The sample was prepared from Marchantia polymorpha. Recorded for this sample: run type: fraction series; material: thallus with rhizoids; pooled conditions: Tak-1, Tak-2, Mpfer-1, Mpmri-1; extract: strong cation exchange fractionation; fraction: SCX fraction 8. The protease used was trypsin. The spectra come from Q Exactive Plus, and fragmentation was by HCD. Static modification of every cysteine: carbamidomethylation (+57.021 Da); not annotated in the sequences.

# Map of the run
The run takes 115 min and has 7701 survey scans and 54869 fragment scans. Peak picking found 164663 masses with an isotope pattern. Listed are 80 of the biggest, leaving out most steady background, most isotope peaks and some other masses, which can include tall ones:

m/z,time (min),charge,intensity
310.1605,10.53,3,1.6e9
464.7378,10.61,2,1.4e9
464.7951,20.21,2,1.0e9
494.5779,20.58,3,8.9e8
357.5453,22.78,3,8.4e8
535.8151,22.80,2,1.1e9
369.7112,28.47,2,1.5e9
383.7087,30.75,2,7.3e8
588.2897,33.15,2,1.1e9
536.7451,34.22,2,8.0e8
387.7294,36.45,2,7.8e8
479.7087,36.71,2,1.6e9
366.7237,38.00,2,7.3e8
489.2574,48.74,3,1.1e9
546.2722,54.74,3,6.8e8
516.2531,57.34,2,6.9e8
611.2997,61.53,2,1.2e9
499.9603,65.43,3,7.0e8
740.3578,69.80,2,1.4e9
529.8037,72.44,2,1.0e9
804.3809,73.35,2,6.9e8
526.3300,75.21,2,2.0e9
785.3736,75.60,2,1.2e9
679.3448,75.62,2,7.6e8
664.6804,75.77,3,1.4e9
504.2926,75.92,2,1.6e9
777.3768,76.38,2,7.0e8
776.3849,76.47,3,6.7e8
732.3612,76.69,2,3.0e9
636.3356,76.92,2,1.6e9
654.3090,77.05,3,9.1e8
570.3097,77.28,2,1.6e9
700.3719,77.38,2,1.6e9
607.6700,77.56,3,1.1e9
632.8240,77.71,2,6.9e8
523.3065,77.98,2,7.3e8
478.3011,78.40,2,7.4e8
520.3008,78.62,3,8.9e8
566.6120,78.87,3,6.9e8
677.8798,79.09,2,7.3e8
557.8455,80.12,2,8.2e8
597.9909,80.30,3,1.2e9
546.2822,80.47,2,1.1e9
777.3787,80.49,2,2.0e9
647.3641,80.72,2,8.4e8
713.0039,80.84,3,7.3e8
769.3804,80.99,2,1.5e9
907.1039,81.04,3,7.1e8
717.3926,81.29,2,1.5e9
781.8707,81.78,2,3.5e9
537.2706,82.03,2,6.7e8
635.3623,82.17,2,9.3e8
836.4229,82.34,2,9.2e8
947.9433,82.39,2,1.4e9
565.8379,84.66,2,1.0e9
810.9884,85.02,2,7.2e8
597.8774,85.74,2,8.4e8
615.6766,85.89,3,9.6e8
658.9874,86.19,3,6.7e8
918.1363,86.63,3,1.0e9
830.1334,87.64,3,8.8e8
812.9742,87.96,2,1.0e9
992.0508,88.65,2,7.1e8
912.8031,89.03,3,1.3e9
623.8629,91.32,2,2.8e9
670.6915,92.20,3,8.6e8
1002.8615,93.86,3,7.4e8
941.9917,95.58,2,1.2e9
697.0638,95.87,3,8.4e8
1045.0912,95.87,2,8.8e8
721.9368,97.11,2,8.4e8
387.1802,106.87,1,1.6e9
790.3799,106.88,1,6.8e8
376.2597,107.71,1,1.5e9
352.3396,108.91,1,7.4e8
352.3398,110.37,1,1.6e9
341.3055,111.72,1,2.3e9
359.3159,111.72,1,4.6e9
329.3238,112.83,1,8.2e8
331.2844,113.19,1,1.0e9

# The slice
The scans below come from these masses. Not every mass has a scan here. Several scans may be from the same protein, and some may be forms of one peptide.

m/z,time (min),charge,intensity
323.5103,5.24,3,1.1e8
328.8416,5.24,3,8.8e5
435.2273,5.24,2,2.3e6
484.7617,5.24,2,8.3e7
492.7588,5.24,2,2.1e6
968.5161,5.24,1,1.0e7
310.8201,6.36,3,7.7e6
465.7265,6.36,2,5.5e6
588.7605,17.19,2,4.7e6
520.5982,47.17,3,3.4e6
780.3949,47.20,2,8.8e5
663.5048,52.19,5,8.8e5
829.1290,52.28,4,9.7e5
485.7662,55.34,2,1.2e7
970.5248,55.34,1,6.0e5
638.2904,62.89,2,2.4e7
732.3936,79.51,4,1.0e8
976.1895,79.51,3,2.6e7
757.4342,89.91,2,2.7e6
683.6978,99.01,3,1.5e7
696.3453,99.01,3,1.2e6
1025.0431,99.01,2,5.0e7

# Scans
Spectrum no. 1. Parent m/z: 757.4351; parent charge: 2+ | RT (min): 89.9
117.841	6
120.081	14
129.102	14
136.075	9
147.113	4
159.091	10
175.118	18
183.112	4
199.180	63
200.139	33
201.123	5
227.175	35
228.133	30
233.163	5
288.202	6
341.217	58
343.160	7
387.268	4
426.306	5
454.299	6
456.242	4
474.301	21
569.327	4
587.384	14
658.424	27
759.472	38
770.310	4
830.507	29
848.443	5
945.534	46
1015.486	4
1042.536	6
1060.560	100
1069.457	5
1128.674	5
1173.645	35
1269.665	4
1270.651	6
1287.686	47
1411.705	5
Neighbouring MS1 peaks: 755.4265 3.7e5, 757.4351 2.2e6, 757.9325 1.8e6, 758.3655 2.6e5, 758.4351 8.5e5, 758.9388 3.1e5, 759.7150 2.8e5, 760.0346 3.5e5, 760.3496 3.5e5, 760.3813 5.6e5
Annotation: 175.118 (y1+) | 183.112 (int(LS-H2O)) | 199.180 (a2+) | 200.139 (int(LN-CO)) | 201.123 (int(LS)) | 227.175 (b2+) | 228.133 (int(LN)) | 288.202 (y2+) | 341.217 (b3+) | 343.160 (int(NLD)) | 387.268 (y3+) | 426.306 (a4+) | 454.299 (b4+) | 456.242 (int(LNLD)) | 474.301 (y4+) | 569.327 (b5+) | 587.384 (y5+) | 658.424 (y6+) | 759.472 (y7+) | 830.507 (y8+) | 945.534 (y9+) | 1060.560 (y10+) | 1173.645 (y11+) | 1269.665 (y12-H2O+) | 1270.651 (y12-NH3+) | 1287.686 (y12+)
Best hit: LLNLDDATALSVLR (confident, 99%)
Protein: tRNA (adenine(58)-N(1))-methyltransferase non-catalytic subunit TRM6 (AXG93_4492s1180, A0A176W5C0)

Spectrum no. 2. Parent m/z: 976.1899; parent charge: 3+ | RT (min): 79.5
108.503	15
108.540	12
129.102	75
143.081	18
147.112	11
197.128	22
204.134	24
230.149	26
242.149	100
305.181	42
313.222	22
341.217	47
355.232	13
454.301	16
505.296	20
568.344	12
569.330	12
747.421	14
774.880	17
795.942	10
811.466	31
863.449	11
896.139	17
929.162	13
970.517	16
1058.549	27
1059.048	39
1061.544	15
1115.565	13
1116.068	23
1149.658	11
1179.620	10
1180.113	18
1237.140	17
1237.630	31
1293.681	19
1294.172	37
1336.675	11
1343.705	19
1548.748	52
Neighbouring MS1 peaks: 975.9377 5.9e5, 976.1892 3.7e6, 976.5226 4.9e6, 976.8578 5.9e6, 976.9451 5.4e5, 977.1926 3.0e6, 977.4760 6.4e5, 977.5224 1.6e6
Annotation: 129.102 (y1-H2O+) | 143.081 (b2+) | 147.112 (y1+) | 204.134 (y2+) | 230.149 (int(TK)) | 242.149 (b3+) | 305.181 (y3+) | 313.222 (a4+) | 341.217 (b4+) | 454.301 (b5+) | 505.296 (y5+) | 568.344 (int(PQLTK)) | 569.330 (b6+) | 747.421 (y7+) | 774.880 (y14++) | 795.942 (b15++) | 811.466 (b8+) | 970.517 (parent-NH3+++) | 1058.549 (y19++) | 1059.048 (y19++ isotope) | 1061.544 (y10+) | 1115.565 (y20++) | 1116.068 (y20++ isotope) | 1149.658 (b11+) | 1179.620 (y21++) | 1180.113 (y21++ isotope) | 1237.140 (y22++) | 1293.681 (y23++) | 1336.675 (y12+) | 1548.748 (y14+)
Best hit: AAVVLDKNPQLTKPDFQAQDLESITGK (confident, 99%)
Protein: Magnesium-protoporphyrin IX methyltransferase C-terminal domain-containing protein (AXG93_4242s1170, A0A176VXG3)

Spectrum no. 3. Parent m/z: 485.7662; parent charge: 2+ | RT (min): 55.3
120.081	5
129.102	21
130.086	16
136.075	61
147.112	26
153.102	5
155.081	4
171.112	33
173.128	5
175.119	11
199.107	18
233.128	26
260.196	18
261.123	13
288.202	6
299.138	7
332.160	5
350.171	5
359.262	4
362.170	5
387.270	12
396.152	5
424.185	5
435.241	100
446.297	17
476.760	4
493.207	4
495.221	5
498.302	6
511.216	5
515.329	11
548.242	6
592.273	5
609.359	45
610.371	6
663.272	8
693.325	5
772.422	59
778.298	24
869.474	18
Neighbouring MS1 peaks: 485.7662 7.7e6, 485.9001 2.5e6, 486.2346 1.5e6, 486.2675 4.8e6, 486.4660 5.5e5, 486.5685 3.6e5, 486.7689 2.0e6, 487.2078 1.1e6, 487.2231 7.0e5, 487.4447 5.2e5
Annotation: 129.102 (y1-H2O+) | 130.086 (y1-NH3+) | 136.075 (Imm-Y) | 147.112 (y1+) | 171.112 (a2+) | 199.107 (b2+) | 233.128 (int(PY-CO)) | 260.196 (y2+) | 261.123 (int(PY)) | 332.160 (int(YSV-H2O)) | 350.171 (int(YSV)) | 359.262 (y3+) | 362.170 (b3+) | 424.185 (int(PYY)) | 435.241 (y7++) | 446.297 (y4+) | 476.760 (parent-H2O++) | 511.216 (int(PYYS)) | 609.359 (y5+) | 693.325 (b6-H2O+) | 772.422 (y6+) | 869.474 (y7+)
Best hit: TPYYSVLK (confident, 99%)
Protein: Magnesium-protoporphyrin IX methyltransferase C-terminal domain-containing protein (AXG93_4242s1170, A0A176VXG3)
Probable co-eluting peptide: RFEDDDYQVLR (3+), giving 175.119 (y1+) | 288.202 (y2+) | 387.270 (y3+) | 515.329 (y4+) | 548.242 (b4+) | 663.272 (b5+) | 778.298 (b6+)

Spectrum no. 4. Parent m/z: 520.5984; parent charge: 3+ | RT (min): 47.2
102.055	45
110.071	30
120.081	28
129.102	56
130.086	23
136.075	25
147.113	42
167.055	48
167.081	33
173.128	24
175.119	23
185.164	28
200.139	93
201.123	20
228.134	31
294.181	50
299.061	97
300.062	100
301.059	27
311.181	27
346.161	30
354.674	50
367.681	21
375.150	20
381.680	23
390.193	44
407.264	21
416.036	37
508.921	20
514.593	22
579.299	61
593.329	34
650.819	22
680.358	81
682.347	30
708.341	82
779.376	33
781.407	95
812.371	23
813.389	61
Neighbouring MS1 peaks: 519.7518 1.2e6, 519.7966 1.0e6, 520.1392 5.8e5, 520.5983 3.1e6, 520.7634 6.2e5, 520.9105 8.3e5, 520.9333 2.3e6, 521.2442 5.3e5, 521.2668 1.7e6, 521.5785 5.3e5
Annotation: 102.055 (Imm-E) | 120.081 (Imm-F) | 129.102 (y1-H2O+) | 130.086 (y1-NH3+) | 147.113 (y1+) | 294.181 (y2+) | 311.181 (b3+) | 346.161 (b7-NH3++) | 354.674 (b7++) | 375.150 (int(TSAD)) | 381.680 (b8-NH3++) | 390.193 (b8++) | 407.264 (y3+) | 514.593 (parent-H2O+++) | 579.299 (b6+) | 593.329 (y5+) | 680.358 (y6+) | 708.341 (b7+) | 779.376 (b8+) | 781.407 (y7+)
Best hit: GPRPGNEATSADIFK (confident, 99%)
Protein: tRNA (adenine(58)-N(1))-methyltransferase non-catalytic subunit TRM6 (AXG93_4492s1180, A0A176W5C0)

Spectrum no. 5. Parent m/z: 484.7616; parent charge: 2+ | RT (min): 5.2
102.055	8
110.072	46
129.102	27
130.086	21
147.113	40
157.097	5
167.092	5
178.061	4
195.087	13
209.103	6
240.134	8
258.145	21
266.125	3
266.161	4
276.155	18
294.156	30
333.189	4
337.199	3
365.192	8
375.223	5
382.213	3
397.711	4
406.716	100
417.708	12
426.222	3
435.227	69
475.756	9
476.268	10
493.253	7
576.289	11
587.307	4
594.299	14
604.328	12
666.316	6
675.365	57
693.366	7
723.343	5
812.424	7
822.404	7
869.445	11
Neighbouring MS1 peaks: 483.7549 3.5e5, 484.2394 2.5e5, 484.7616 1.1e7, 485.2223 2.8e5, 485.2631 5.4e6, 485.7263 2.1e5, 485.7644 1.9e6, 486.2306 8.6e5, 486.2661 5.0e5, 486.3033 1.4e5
Annotation: 102.055 (Imm-E) | 110.072 (Imm-H) | 129.102 (a2+) | 130.086 (y1-NH3+) | 147.113 (y1+) | 157.097 (b2+) | 167.092 (int(GH-CO)) | 195.087 (int(GH)) | 209.103 (int(HA)) | 258.145 (y2-H2O+) | 266.125 (int(GHA)) | 266.161 (a3+) | 276.155 (y2+) | 294.156 (b3+) | 337.199 (a4+) | 365.192 (b4+) | 375.223 (y3+) | 397.711 (y7-H2O++) | 406.716 (y7++) | 426.222 (y8-H2O++) | 435.227 (y8++) | 475.756 (parent-H2O++) | 476.268 (y4+) | 493.253 (b5+) | 576.289 (b6-H2O+) | 587.307 (y5-NH3+) | 594.299 (b6+) | 604.328 (y5+) | 675.365 (y6+) | 693.366 (b7+) | 812.424 (y7+) | 822.404 (b8+) | 869.445 (y8+)
Best hit: VGHAQTVEK (confident, 99%)
Protein: Magnesium-protoporphyrin IX methyltransferase C-terminal domain-containing protein (AXG93_4242s1170, A0A176VXG3)

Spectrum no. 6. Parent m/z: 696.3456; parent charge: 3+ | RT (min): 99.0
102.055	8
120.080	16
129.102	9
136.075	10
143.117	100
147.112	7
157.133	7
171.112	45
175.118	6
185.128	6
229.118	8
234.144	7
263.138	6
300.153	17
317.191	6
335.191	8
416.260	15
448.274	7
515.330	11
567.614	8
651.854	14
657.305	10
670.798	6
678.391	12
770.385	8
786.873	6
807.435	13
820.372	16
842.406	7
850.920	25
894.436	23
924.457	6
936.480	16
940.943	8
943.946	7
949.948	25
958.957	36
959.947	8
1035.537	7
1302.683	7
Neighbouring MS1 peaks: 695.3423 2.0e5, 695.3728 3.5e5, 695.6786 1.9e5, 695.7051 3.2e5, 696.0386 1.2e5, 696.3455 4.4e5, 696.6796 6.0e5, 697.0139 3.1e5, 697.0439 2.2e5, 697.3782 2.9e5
Annotation: 102.055 (Imm-E) | 120.080 (Imm-F) | 129.102 (y1-H2O+) | 143.117 (a2+) | 147.112 (y1+) | 157.133 (int(AI-CO)) | 171.112 (b2+) | 185.128 (int(AI)) | 229.118 (int(VE)) | 234.144 (y2+) | 300.153 (b3+) | 335.191 (y3+) | 448.274 (y4+) | 842.406 (y16-NH3++) | 850.920 (y16++) | 894.436 (y17++) | 949.948 (y18-H2O++) | 958.957 (y18++)
Best hit: AVESPFSLSAIAEALDITSK plus a calcium ion in place of two protons (+37.947 Da), site not determined (possible, 40%)
Protein: Hydroxymethylglutaryl-CoA synthase (AXG93_4601s1120, A0A176W042), if the peptide is right

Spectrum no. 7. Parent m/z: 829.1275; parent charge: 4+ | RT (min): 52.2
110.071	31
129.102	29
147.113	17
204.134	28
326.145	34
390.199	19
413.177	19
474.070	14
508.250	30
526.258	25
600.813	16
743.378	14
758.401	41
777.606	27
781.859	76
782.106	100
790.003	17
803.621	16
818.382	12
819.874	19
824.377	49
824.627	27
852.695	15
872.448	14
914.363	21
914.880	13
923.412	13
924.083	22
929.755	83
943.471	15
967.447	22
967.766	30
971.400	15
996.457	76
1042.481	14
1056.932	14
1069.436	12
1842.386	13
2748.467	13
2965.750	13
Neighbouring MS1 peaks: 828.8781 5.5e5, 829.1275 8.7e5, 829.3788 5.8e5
Annotation: 110.071 (Imm-H) | 129.102 (y1-H2O+) | 147.113 (y1+) | 204.134 (y2+) | 326.145 (b3+) | 390.199 (y4+) | 413.177 (b4+) | 508.250 (b5-H2O+) | 526.258 (b5+) | 600.813 (y12++) | 743.378 (y15++) | 758.401 (y8+) | 781.859 (y29++++) | 782.106 (y29++++ isotope) | 824.377 (parent-H2O++++) | 824.627 (parent-NH3++++) | 872.448 (y9+) | 914.363 (b16++) | 929.755 (y26+++) | 943.471 (y10+) | 967.447 (y27+++) | 996.457 (y28+++) | 1056.932 (b19++)
Best hit: TSHSLPAEDREEDACELGDKEANPTAVGEGK as its M+1 isotope (probable, 90%)
Protein: tRNA (adenine(58)-N(1))-methyltransferase non-catalytic subunit TRM6 (AXG93_4492s1180, A0A176W5C0)

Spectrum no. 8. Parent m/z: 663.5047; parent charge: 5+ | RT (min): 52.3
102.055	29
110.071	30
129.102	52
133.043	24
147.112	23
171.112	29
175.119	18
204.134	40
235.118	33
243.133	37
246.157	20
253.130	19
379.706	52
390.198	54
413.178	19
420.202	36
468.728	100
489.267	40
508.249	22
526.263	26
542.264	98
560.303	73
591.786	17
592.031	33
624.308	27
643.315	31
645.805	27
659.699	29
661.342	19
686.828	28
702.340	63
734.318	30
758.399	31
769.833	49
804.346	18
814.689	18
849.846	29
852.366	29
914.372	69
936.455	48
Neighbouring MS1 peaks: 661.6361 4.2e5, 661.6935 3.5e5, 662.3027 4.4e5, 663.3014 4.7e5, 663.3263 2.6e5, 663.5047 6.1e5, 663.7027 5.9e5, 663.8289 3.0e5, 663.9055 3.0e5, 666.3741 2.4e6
Annotation: 102.055 (Imm-E) | 110.071 (Imm-H) | 129.102 (y1-H2O+) | 133.043 (Imm-C(cam)) | 147.112 (y1+) | 171.112 (int(LG)) | 204.134 (y2+) | 243.133 (int(EL)) | 379.706 (y8++) | 390.198 (y4+) | 413.178 (b4+) | 489.267 (y5+) | 508.249 (b5-H2O+) | 526.263 (b5+) | 560.303 (y6+) | 659.699 (parent-H2O^5) | 661.342 (y7+) | 686.828 (y14++) | 734.318 (b13++) | 758.399 (y8+) | 769.833 (b14++) | 849.846 (b15++) | 852.366 (b23+++) | 914.372 (b16++)
Best hit: TSHSLPAEDREEDACELGDKEANPTAVGEGK as its M+1 isotope (probable, 90%)
Protein: tRNA (adenine(58)-N(1))-methyltransferase non-catalytic subunit TRM6 (AXG93_4492s1180, A0A176W5C0)

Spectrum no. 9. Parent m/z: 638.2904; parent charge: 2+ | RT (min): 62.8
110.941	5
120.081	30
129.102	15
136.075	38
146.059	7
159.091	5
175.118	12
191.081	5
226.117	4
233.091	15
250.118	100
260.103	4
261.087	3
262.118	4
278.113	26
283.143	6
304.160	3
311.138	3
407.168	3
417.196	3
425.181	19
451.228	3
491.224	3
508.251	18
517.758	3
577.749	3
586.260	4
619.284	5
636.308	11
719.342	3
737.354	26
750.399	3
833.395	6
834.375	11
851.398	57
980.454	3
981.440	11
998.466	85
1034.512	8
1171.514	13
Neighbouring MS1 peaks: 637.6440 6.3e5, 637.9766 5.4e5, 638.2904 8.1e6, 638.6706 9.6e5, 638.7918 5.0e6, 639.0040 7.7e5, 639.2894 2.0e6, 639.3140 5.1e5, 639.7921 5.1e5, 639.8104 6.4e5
Annotation: 120.081 (Imm-F) | 136.075 (Imm-Y) | 175.118 (y1+) | 250.118 (a2+) | 260.103 (b2-H2O+) | 261.087 (b2-NH3+) | 262.118 (int(FN)) | 278.113 (b2+) | 283.143 (int(YF-CO)) | 304.160 (y2+) | 311.138 (int(YF)) | 407.168 (b3-H2O+) | 417.196 (y7-H2O++) | 425.181 (b3+) | 451.228 (y3+) | 491.224 (y4-NH3+) | 508.251 (y4+) | 619.284 (y5-NH3+) | 636.308 (y5+) | 719.342 (y6-H2O+) | 737.354 (y6+) | 833.395 (y7-H2O+) | 834.375 (y7-NH3+) | 851.398 (y7+) | 980.454 (y8-H2O+) | 981.440 (y8-NH3+) | 998.466 (y8+)
Best hit: NYFNTQGFER (confident, 99%)
Protein: Magnesium-protoporphyrin IX methyltransferase C-terminal domain-containing protein (AXG93_4242s1170, A0A176VXG3)

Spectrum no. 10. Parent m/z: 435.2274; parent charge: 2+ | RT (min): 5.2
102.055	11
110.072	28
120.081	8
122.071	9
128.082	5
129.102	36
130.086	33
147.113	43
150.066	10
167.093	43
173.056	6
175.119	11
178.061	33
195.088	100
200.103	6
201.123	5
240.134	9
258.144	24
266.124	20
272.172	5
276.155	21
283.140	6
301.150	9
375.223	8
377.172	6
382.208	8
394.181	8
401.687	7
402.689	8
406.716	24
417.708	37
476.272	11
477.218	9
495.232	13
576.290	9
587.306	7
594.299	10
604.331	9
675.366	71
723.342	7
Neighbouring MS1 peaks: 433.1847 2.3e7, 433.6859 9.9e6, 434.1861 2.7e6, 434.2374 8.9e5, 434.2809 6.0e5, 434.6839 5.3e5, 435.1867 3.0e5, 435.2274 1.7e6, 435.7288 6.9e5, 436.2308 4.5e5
Against scan 5, the neutral mass is about 99.07 Da lighter. The two peak together, so the shorter may have broken off the longer in the ion source. Recurring here: that scan's y1+, y2+, y3+, y4+, y5+, y6+ and y7++. Shifted by that mass: scan 5's b3+ to 195.088 (b2+ here), b4+ to 266.124 (b3+ here), b5+ to 394.181 (b4+ here), b6+ to 495.232 (b5+ here), b7+ to 594.299 (b6+ here).
Annotation: 102.055 (Imm-E) | 110.072 (Imm-H) | 129.102 (y1-H2O+) | 130.086 (y1-NH3+) | 147.113 (y1+) | 167.093 (a2+) | 195.088 (b2+) | 200.103 (int(AQ)) | 201.123 (int(TV)) | 258.144 (y2-H2O+) | 266.124 (b3+) | 276.155 (y2+) | 283.140 (int(AQT-H2O)) | 301.150 (int(AQT)) | 375.223 (y3+) | 394.181 (b4+) | 406.716 (y7++) | 476.272 (y4+) | 477.218 (b5-H2O+) | 495.232 (b5+) | 576.290 (b6-H2O+) | 587.306 (y5-NH3+) | 594.299 (b6+) | 604.331 (y5+) | 675.366 (y6+) | 723.342 (b7+)
Best hit: GHAQTVEK (confident, 99%)
Protein: Magnesium-protoporphyrin IX methyltransferase C-terminal domain-containing protein (AXG93_4242s1170, A0A176VXG3)

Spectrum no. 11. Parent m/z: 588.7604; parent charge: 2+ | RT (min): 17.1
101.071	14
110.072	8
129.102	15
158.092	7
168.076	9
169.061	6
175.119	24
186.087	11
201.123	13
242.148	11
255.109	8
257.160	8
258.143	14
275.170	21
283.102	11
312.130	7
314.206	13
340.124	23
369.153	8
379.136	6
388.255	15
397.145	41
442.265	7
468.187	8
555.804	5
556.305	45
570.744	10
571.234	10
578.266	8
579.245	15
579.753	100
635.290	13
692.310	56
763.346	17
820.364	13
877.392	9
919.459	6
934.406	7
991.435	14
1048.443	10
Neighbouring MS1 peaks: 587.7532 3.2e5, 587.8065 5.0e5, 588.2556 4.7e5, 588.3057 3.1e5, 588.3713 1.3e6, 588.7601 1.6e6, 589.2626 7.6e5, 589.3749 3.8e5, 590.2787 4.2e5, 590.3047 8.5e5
Annotation: 101.071 (a1+) | 129.102 (y1-H2O+) | 158.092 (a2+) | 168.076 (b2-H2O+) | 169.061 (b2-NH3+) | 186.087 (b2+) | 201.123 (y2-NH3+) | 257.160 (y3-H2O+) | 258.143 (y3-NH3+) | 275.170 (y3+) | 579.753 (parent-H2O++) | 692.310 (y6+) | 991.435 (y9+) | 1048.443 (y10+)
Best hit: QGPDSAWCGAK (possible, 50%)
Protein: F-box domain-containing protein (AXG93_4192s1000, A0A176VW64), if the peptide is right

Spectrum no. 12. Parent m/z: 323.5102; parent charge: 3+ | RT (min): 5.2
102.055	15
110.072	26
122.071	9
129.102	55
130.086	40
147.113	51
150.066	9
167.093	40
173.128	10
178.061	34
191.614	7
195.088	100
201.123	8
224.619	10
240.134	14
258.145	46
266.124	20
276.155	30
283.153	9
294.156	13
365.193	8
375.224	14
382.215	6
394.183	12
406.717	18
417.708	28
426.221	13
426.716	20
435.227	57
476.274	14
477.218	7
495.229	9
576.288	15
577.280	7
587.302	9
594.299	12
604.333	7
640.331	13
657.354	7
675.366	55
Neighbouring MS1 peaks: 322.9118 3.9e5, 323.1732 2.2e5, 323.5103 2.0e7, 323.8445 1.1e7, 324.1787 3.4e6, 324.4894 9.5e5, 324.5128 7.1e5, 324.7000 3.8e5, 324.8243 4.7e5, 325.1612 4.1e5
Same neutral mass as scan 5, at another charge and at about the same time. The peaks in common include that scan's y1+, y2+, y3+, y4+, y5+, y6+, y7++ and y8++.
Annotation: 102.055 (Imm-E) | 110.072 (Imm-H) | 129.102 (a2+) | 130.086 (y1-NH3+) | 147.113 (y1+) | 167.093 (int(GH-CO)) | 173.128 (int(TV-CO)) | 195.088 (int(GH)) | 201.123 (int(TV)) | 258.145 (y2-H2O+) | 266.124 (int(GHA)) | 276.155 (y2+) | 294.156 (b3+) | 365.193 (b4+) | 375.224 (y3+) | 394.183 (int(GHAQ)) | 406.717 (y7++) | 426.221 (y8-H2O++) | 426.716 (y8-NH3++) | 435.227 (y8++) | 476.274 (y4+) | 576.288 (b6-H2O+) | 587.302 (y5-NH3+) | 594.299 (b6+) | 604.333 (y5+) | 657.354 (y6-H2O+) | 675.366 (y6+)
Best hit: VGHAQTVEK (confident, 99%)
Protein: Magnesium-protoporphyrin IX methyltransferase C-terminal domain-containing protein (AXG93_4242s1170, A0A176VXG3)

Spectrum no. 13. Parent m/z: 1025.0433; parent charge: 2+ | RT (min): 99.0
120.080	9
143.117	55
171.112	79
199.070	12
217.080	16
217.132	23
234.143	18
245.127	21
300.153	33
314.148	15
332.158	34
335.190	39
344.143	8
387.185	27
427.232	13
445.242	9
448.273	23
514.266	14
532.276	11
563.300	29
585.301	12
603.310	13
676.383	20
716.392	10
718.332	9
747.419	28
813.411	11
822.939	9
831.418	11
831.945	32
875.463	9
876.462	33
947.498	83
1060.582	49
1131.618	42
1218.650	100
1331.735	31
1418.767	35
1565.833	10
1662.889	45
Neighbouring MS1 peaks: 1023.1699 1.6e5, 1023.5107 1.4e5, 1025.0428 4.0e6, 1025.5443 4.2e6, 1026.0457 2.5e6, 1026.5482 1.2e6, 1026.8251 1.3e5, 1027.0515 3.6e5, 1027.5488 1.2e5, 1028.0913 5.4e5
Annotation: 120.080 (Imm-F) | 143.117 (a2+) | 171.112 (b2+) | 199.070 (int(ES-H2O)) | 217.080 (int(ES)) | 217.132 (int(PF-CO)) | 234.143 (y2+) | 245.127 (int(PF)) | 300.153 (b3+) | 314.148 (int(SPF-H2O)) | 332.158 (int(SPF)) | 335.190 (y3+) | 387.185 (b4+) | 445.242 (int(PFSL)) | 448.273 (y4+) | 532.276 (int(PFSLS)) | 563.300 (y5+) | 603.310 (int(PFSLSA)) | 676.383 (y6+) | 718.332 (b7+) | 747.419 (y7+) | 813.411 (b8-H2O+) | 822.939 (y16-H2O++) | 831.418 (b8+) | 831.945 (y16++) | 875.463 (y17++) | 876.462 (y8+) | 947.498 (y9+) | 1060.582 (y10+) | 1131.618 (y11+) | 1218.650 (y12+) | 1331.735 (y13+) | 1418.767 (y14+) | 1565.833 (y15+) | 1662.889 (y16+)
Best hit: AVESPFSLSAIAEALDITSK (confident, 99%)
Protein: Hydroxymethylglutaryl-CoA synthase (AXG93_4601s1120, A0A176W042)

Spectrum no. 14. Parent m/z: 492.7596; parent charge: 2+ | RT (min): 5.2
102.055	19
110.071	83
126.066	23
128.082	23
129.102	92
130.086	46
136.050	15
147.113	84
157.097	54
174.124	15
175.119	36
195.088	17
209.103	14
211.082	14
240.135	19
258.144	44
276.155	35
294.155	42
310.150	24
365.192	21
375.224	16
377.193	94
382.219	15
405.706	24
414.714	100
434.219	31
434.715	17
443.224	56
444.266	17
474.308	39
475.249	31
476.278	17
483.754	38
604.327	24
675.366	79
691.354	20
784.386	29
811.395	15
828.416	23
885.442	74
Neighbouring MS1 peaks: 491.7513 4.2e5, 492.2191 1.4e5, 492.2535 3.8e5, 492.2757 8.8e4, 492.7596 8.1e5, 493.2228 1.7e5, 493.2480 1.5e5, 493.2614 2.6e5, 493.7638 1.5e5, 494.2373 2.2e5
Relative to scan 12, the neutral mass is about 16.00 Da heavier. Recurring here: that scan's y1+, y2+, y3+, y5+ and y6+. Shifted by that mass, divided by the ion's charge: that scan's b3+ to 310.150, y7++ to 414.714, y8++ to 443.224.
Annotation: 102.055 (Imm-E) | 110.071 (Imm-H) | 129.102 (a2+) | 130.086 (y1-NH3+) | 147.113 (y1+) | 157.097 (b2+) | 211.082 (int(GH[Oxidation])) | 258.144 (y2-H2O+) | 276.155 (y2+) | 294.155 (y5-NH3++) | 310.150 (b3+) | 375.224 (y3+) | 405.706 (y7-H2O++) | 414.714 (y7++) | 434.219 (y8-H2O++) | 434.715 (y8-NH3++) | 443.224 (y8++) | 483.754 (parent-H2O++) | 604.327 (y5+) | 675.366 (y6+) | 691.354 (b7-H2O+) | 811.395 (y7-NH3+) | 828.416 (y7+) | 885.442 (y8+)
Best hit: VGH[Oxidation]AQTVEK (probable, 90%)
Protein: Magnesium-protoporphyrin IX methyltransferase C-terminal domain-containing protein (AXG93_4242s1170, A0A176VXG3)

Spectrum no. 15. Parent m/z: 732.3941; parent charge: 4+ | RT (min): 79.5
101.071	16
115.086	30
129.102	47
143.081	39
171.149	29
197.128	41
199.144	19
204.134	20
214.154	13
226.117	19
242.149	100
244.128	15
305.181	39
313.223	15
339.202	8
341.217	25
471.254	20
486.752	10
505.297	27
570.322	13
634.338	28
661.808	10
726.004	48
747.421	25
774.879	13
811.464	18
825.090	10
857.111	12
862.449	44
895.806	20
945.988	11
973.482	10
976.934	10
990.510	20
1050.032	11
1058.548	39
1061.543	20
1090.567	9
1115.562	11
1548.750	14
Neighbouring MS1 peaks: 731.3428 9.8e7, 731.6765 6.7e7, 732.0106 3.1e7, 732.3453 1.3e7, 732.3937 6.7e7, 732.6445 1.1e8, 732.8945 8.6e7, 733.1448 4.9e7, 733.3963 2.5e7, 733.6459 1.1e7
The same neutral mass as scan 2, in a different charge state and at about the same time. Shared peaks include scan 2's y3+, y5+, y7+, y10+, y14+, y14++, y19++ and y20++.
Annotation: 101.071 (Imm-Q) | 115.086 (a2+) | 129.102 (y1-H2O+) | 143.081 (b2+) | 171.149 (int(VV-CO)) | 199.144 (int(VV)) | 204.134 (y2+) | 214.154 (a3+) | 226.117 (int(PQ)) | 242.149 (b3+) | 244.128 (int(DK)) | 305.181 (y3+) | 313.223 (a4+) | 339.202 (int(PQL)) | 341.217 (b4+) | 471.254 (int(LDKN)) | 486.752 (y9-H2O++) | 505.297 (y5+) | 634.338 (y6+) | 747.421 (y7+) | 774.879 (y14++) | 811.464 (b8+) | 825.090 (y22+++) | 862.449 (y8+) | 895.806 (y24+++) | 945.988 (y17++) | 973.482 (y9-NH3+) | 990.510 (y9+) | 1050.032 (y19-NH3++) | 1058.548 (y19++) | 1061.543 (y10+) | 1090.567 (b20++) | 1115.562 (y20++) | 1548.750 (y14+)
Best hit: AAVVLDKNPQLTKPDFQAQDLESITGK (confident, 99%)
Protein: Magnesium-protoporphyrin IX methyltransferase C-terminal domain-containing protein (AXG93_4242s1170, A0A176VXG3)

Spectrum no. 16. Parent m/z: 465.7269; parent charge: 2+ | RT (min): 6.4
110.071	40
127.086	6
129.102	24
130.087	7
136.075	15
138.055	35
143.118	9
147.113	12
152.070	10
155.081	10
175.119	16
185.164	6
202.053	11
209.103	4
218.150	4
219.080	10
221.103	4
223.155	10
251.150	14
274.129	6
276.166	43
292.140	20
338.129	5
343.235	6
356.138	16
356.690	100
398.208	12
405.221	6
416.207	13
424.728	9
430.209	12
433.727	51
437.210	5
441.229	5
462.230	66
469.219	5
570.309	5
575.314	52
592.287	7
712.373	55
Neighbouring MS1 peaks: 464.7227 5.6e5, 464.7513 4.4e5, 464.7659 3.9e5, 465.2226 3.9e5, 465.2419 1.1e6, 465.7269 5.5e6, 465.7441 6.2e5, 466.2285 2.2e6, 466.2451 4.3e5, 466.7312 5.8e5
Annotation: 110.071 (Imm-H) | 155.081 (b2-CH4SO+) | 175.119 (y1+) | 219.080 (b2+) | 223.155 (int(HL-CO)) | 251.150 (int(HL)) | 276.166 (y2+) | 292.140 (b3-CH4SO+) | 338.129 (b3-H2O+) | 356.138 (b3+) | 356.690 (y6++) | 398.208 (y7-CH4SO++) | 405.221 (b4-CH4SO+) | 430.209 (y7++) | 433.727 (parent-CH4SO++) | 437.210 (int(HLGE)) | 441.229 (a4+) | 462.230 (y4+) | 469.219 (b4+) | 575.314 (y5+) | 712.373 (y6+)
Best hit: AM[Oxidation]HLGETR (confident, 99%)
Protein: Hydroxymethylglutaryl-CoA synthase (AXG93_4601s1120, A0A176W042)

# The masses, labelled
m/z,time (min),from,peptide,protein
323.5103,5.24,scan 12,VGHAQTVEK,Magnesium-protoporphyrin IX methyltransferase C-terminal domain-containing protein (A0A176VXG3)
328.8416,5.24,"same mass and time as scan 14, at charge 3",VGH[Oxidation]AQTVEK,Magnesium-protoporphyrin IX methyltransferase C-terminal domain-containing protein (A0A176VXG3)
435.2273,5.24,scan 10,GHAQTVEK,Magnesium-protoporphyrin IX methyltransferase C-terminal domain-containing protein (A0A176VXG3)
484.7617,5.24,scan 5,VGHAQTVEK,Magnesium-protoporphyrin IX methyltransferase C-terminal domain-containing protein (A0A176VXG3)
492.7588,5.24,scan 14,VGH[Oxidation]AQTVEK,Magnesium-protoporphyrin IX methyltransferase C-terminal domain-containing protein (A0A176VXG3)
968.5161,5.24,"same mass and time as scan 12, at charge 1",VGHAQTVEK,Magnesium-protoporphyrin IX methyltransferase C-terminal domain-containing protein (A0A176VXG3)
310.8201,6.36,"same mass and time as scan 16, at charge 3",AM[Oxidation]HLGETR,Hydroxymethylglutaryl-CoA synthase (A0A176W042)
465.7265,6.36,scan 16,AM[Oxidation]HLGETR,Hydroxymethylglutaryl-CoA synthase (A0A176W042)
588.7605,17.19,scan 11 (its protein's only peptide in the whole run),QGPDSAWCGAK (only a guess),"F-box domain-containing protein (A0A176VW64), if the peptide is right (rests on one peptide)"
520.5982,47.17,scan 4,GPRPGNEATSADIFK,tRNA (adenine(58)-N(1))-methyltransferase non-catalytic subunit TRM6 (A0A176W5C0)
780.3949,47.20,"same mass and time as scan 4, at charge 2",GPRPGNEATSADIFK,tRNA (adenine(58)-N(1))-methyltransferase non-catalytic subunit TRM6 (A0A176W5C0)
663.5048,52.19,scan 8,TSHSLPAEDREEDACELGDKEANPTAVGEGK as its M+1 isotope,tRNA (adenine(58)-N(1))-methyltransferase non-catalytic subunit TRM6 (A0A176W5C0)
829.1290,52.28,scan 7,TSHSLPAEDREEDACELGDKEANPTAVGEGK as its M+1 isotope,tRNA (adenine(58)-N(1))-methyltransferase non-catalytic subunit TRM6 (A0A176W5C0)
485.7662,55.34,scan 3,TPYYSVLK,Magnesium-protoporphyrin IX methyltransferase C-terminal domain-containing protein (A0A176VXG3)
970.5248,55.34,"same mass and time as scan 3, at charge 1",TPYYSVLK,Magnesium-protoporphyrin IX methyltransferase C-terminal domain-containing protein (A0A176VXG3)
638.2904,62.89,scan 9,NYFNTQGFER,Magnesium-protoporphyrin IX methyltransferase C-terminal domain-containing protein (A0A176VXG3)
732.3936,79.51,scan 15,AAVVLDKNPQLTKPDFQAQDLESITGK,Magnesium-protoporphyrin IX methyltransferase C-terminal domain-containing protein (A0A176VXG3)
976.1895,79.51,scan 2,AAVVLDKNPQLTKPDFQAQDLESITGK,Magnesium-protoporphyrin IX methyltransferase C-terminal domain-containing protein (A0A176VXG3)
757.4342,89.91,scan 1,LLNLDDATALSVLR,tRNA (adenine(58)-N(1))-methyltransferase non-catalytic subunit TRM6 (A0A176W5C0)
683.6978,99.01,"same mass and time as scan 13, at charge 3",AVESPFSLSAIAEALDITSK,Hydroxymethylglutaryl-CoA synthase (A0A176W042)
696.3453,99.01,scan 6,"AVESPFSLSAIAEALDITSK plus a calcium ion in place of two protons (+37.947 Da), site not determined (only a guess)","Hydroxymethylglutaryl-CoA synthase (A0A176W042), if the peptide is right"
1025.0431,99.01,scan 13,AVESPFSLSAIAEALDITSK,Hydroxymethylglutaryl-CoA synthase (A0A176W042)

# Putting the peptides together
- Scans 1, 4, 7 and 8: 3 peptides of tRNA (adenine(58)-N(1))-methyltransferase non-catalytic subunit TRM6 (AXG93_4492s1180, A0A176W5C0). These scans cover residues 284-297, 420-450 and 454-468 of its 569 residues.
- Scans 2, 3, 5, 9, 10, 12, 14 and 15: 5 peptides of Magnesium-protoporphyrin IX methyltransferase C-terminal domain-containing protein (AXG93_4242s1170, A0A176VXG3). These scans cover residues 102-111, 131-139, 193-219 and 260-267 of its 336 residues.
- Scans 13 and 16: 2 peptides of Hydroxymethylglutaryl-CoA synthase (AXG93_4601s1120, A0A176W042). These scans cover residues 376-395 and 410-417 of its 689 residues. Scan 6 may belong here too.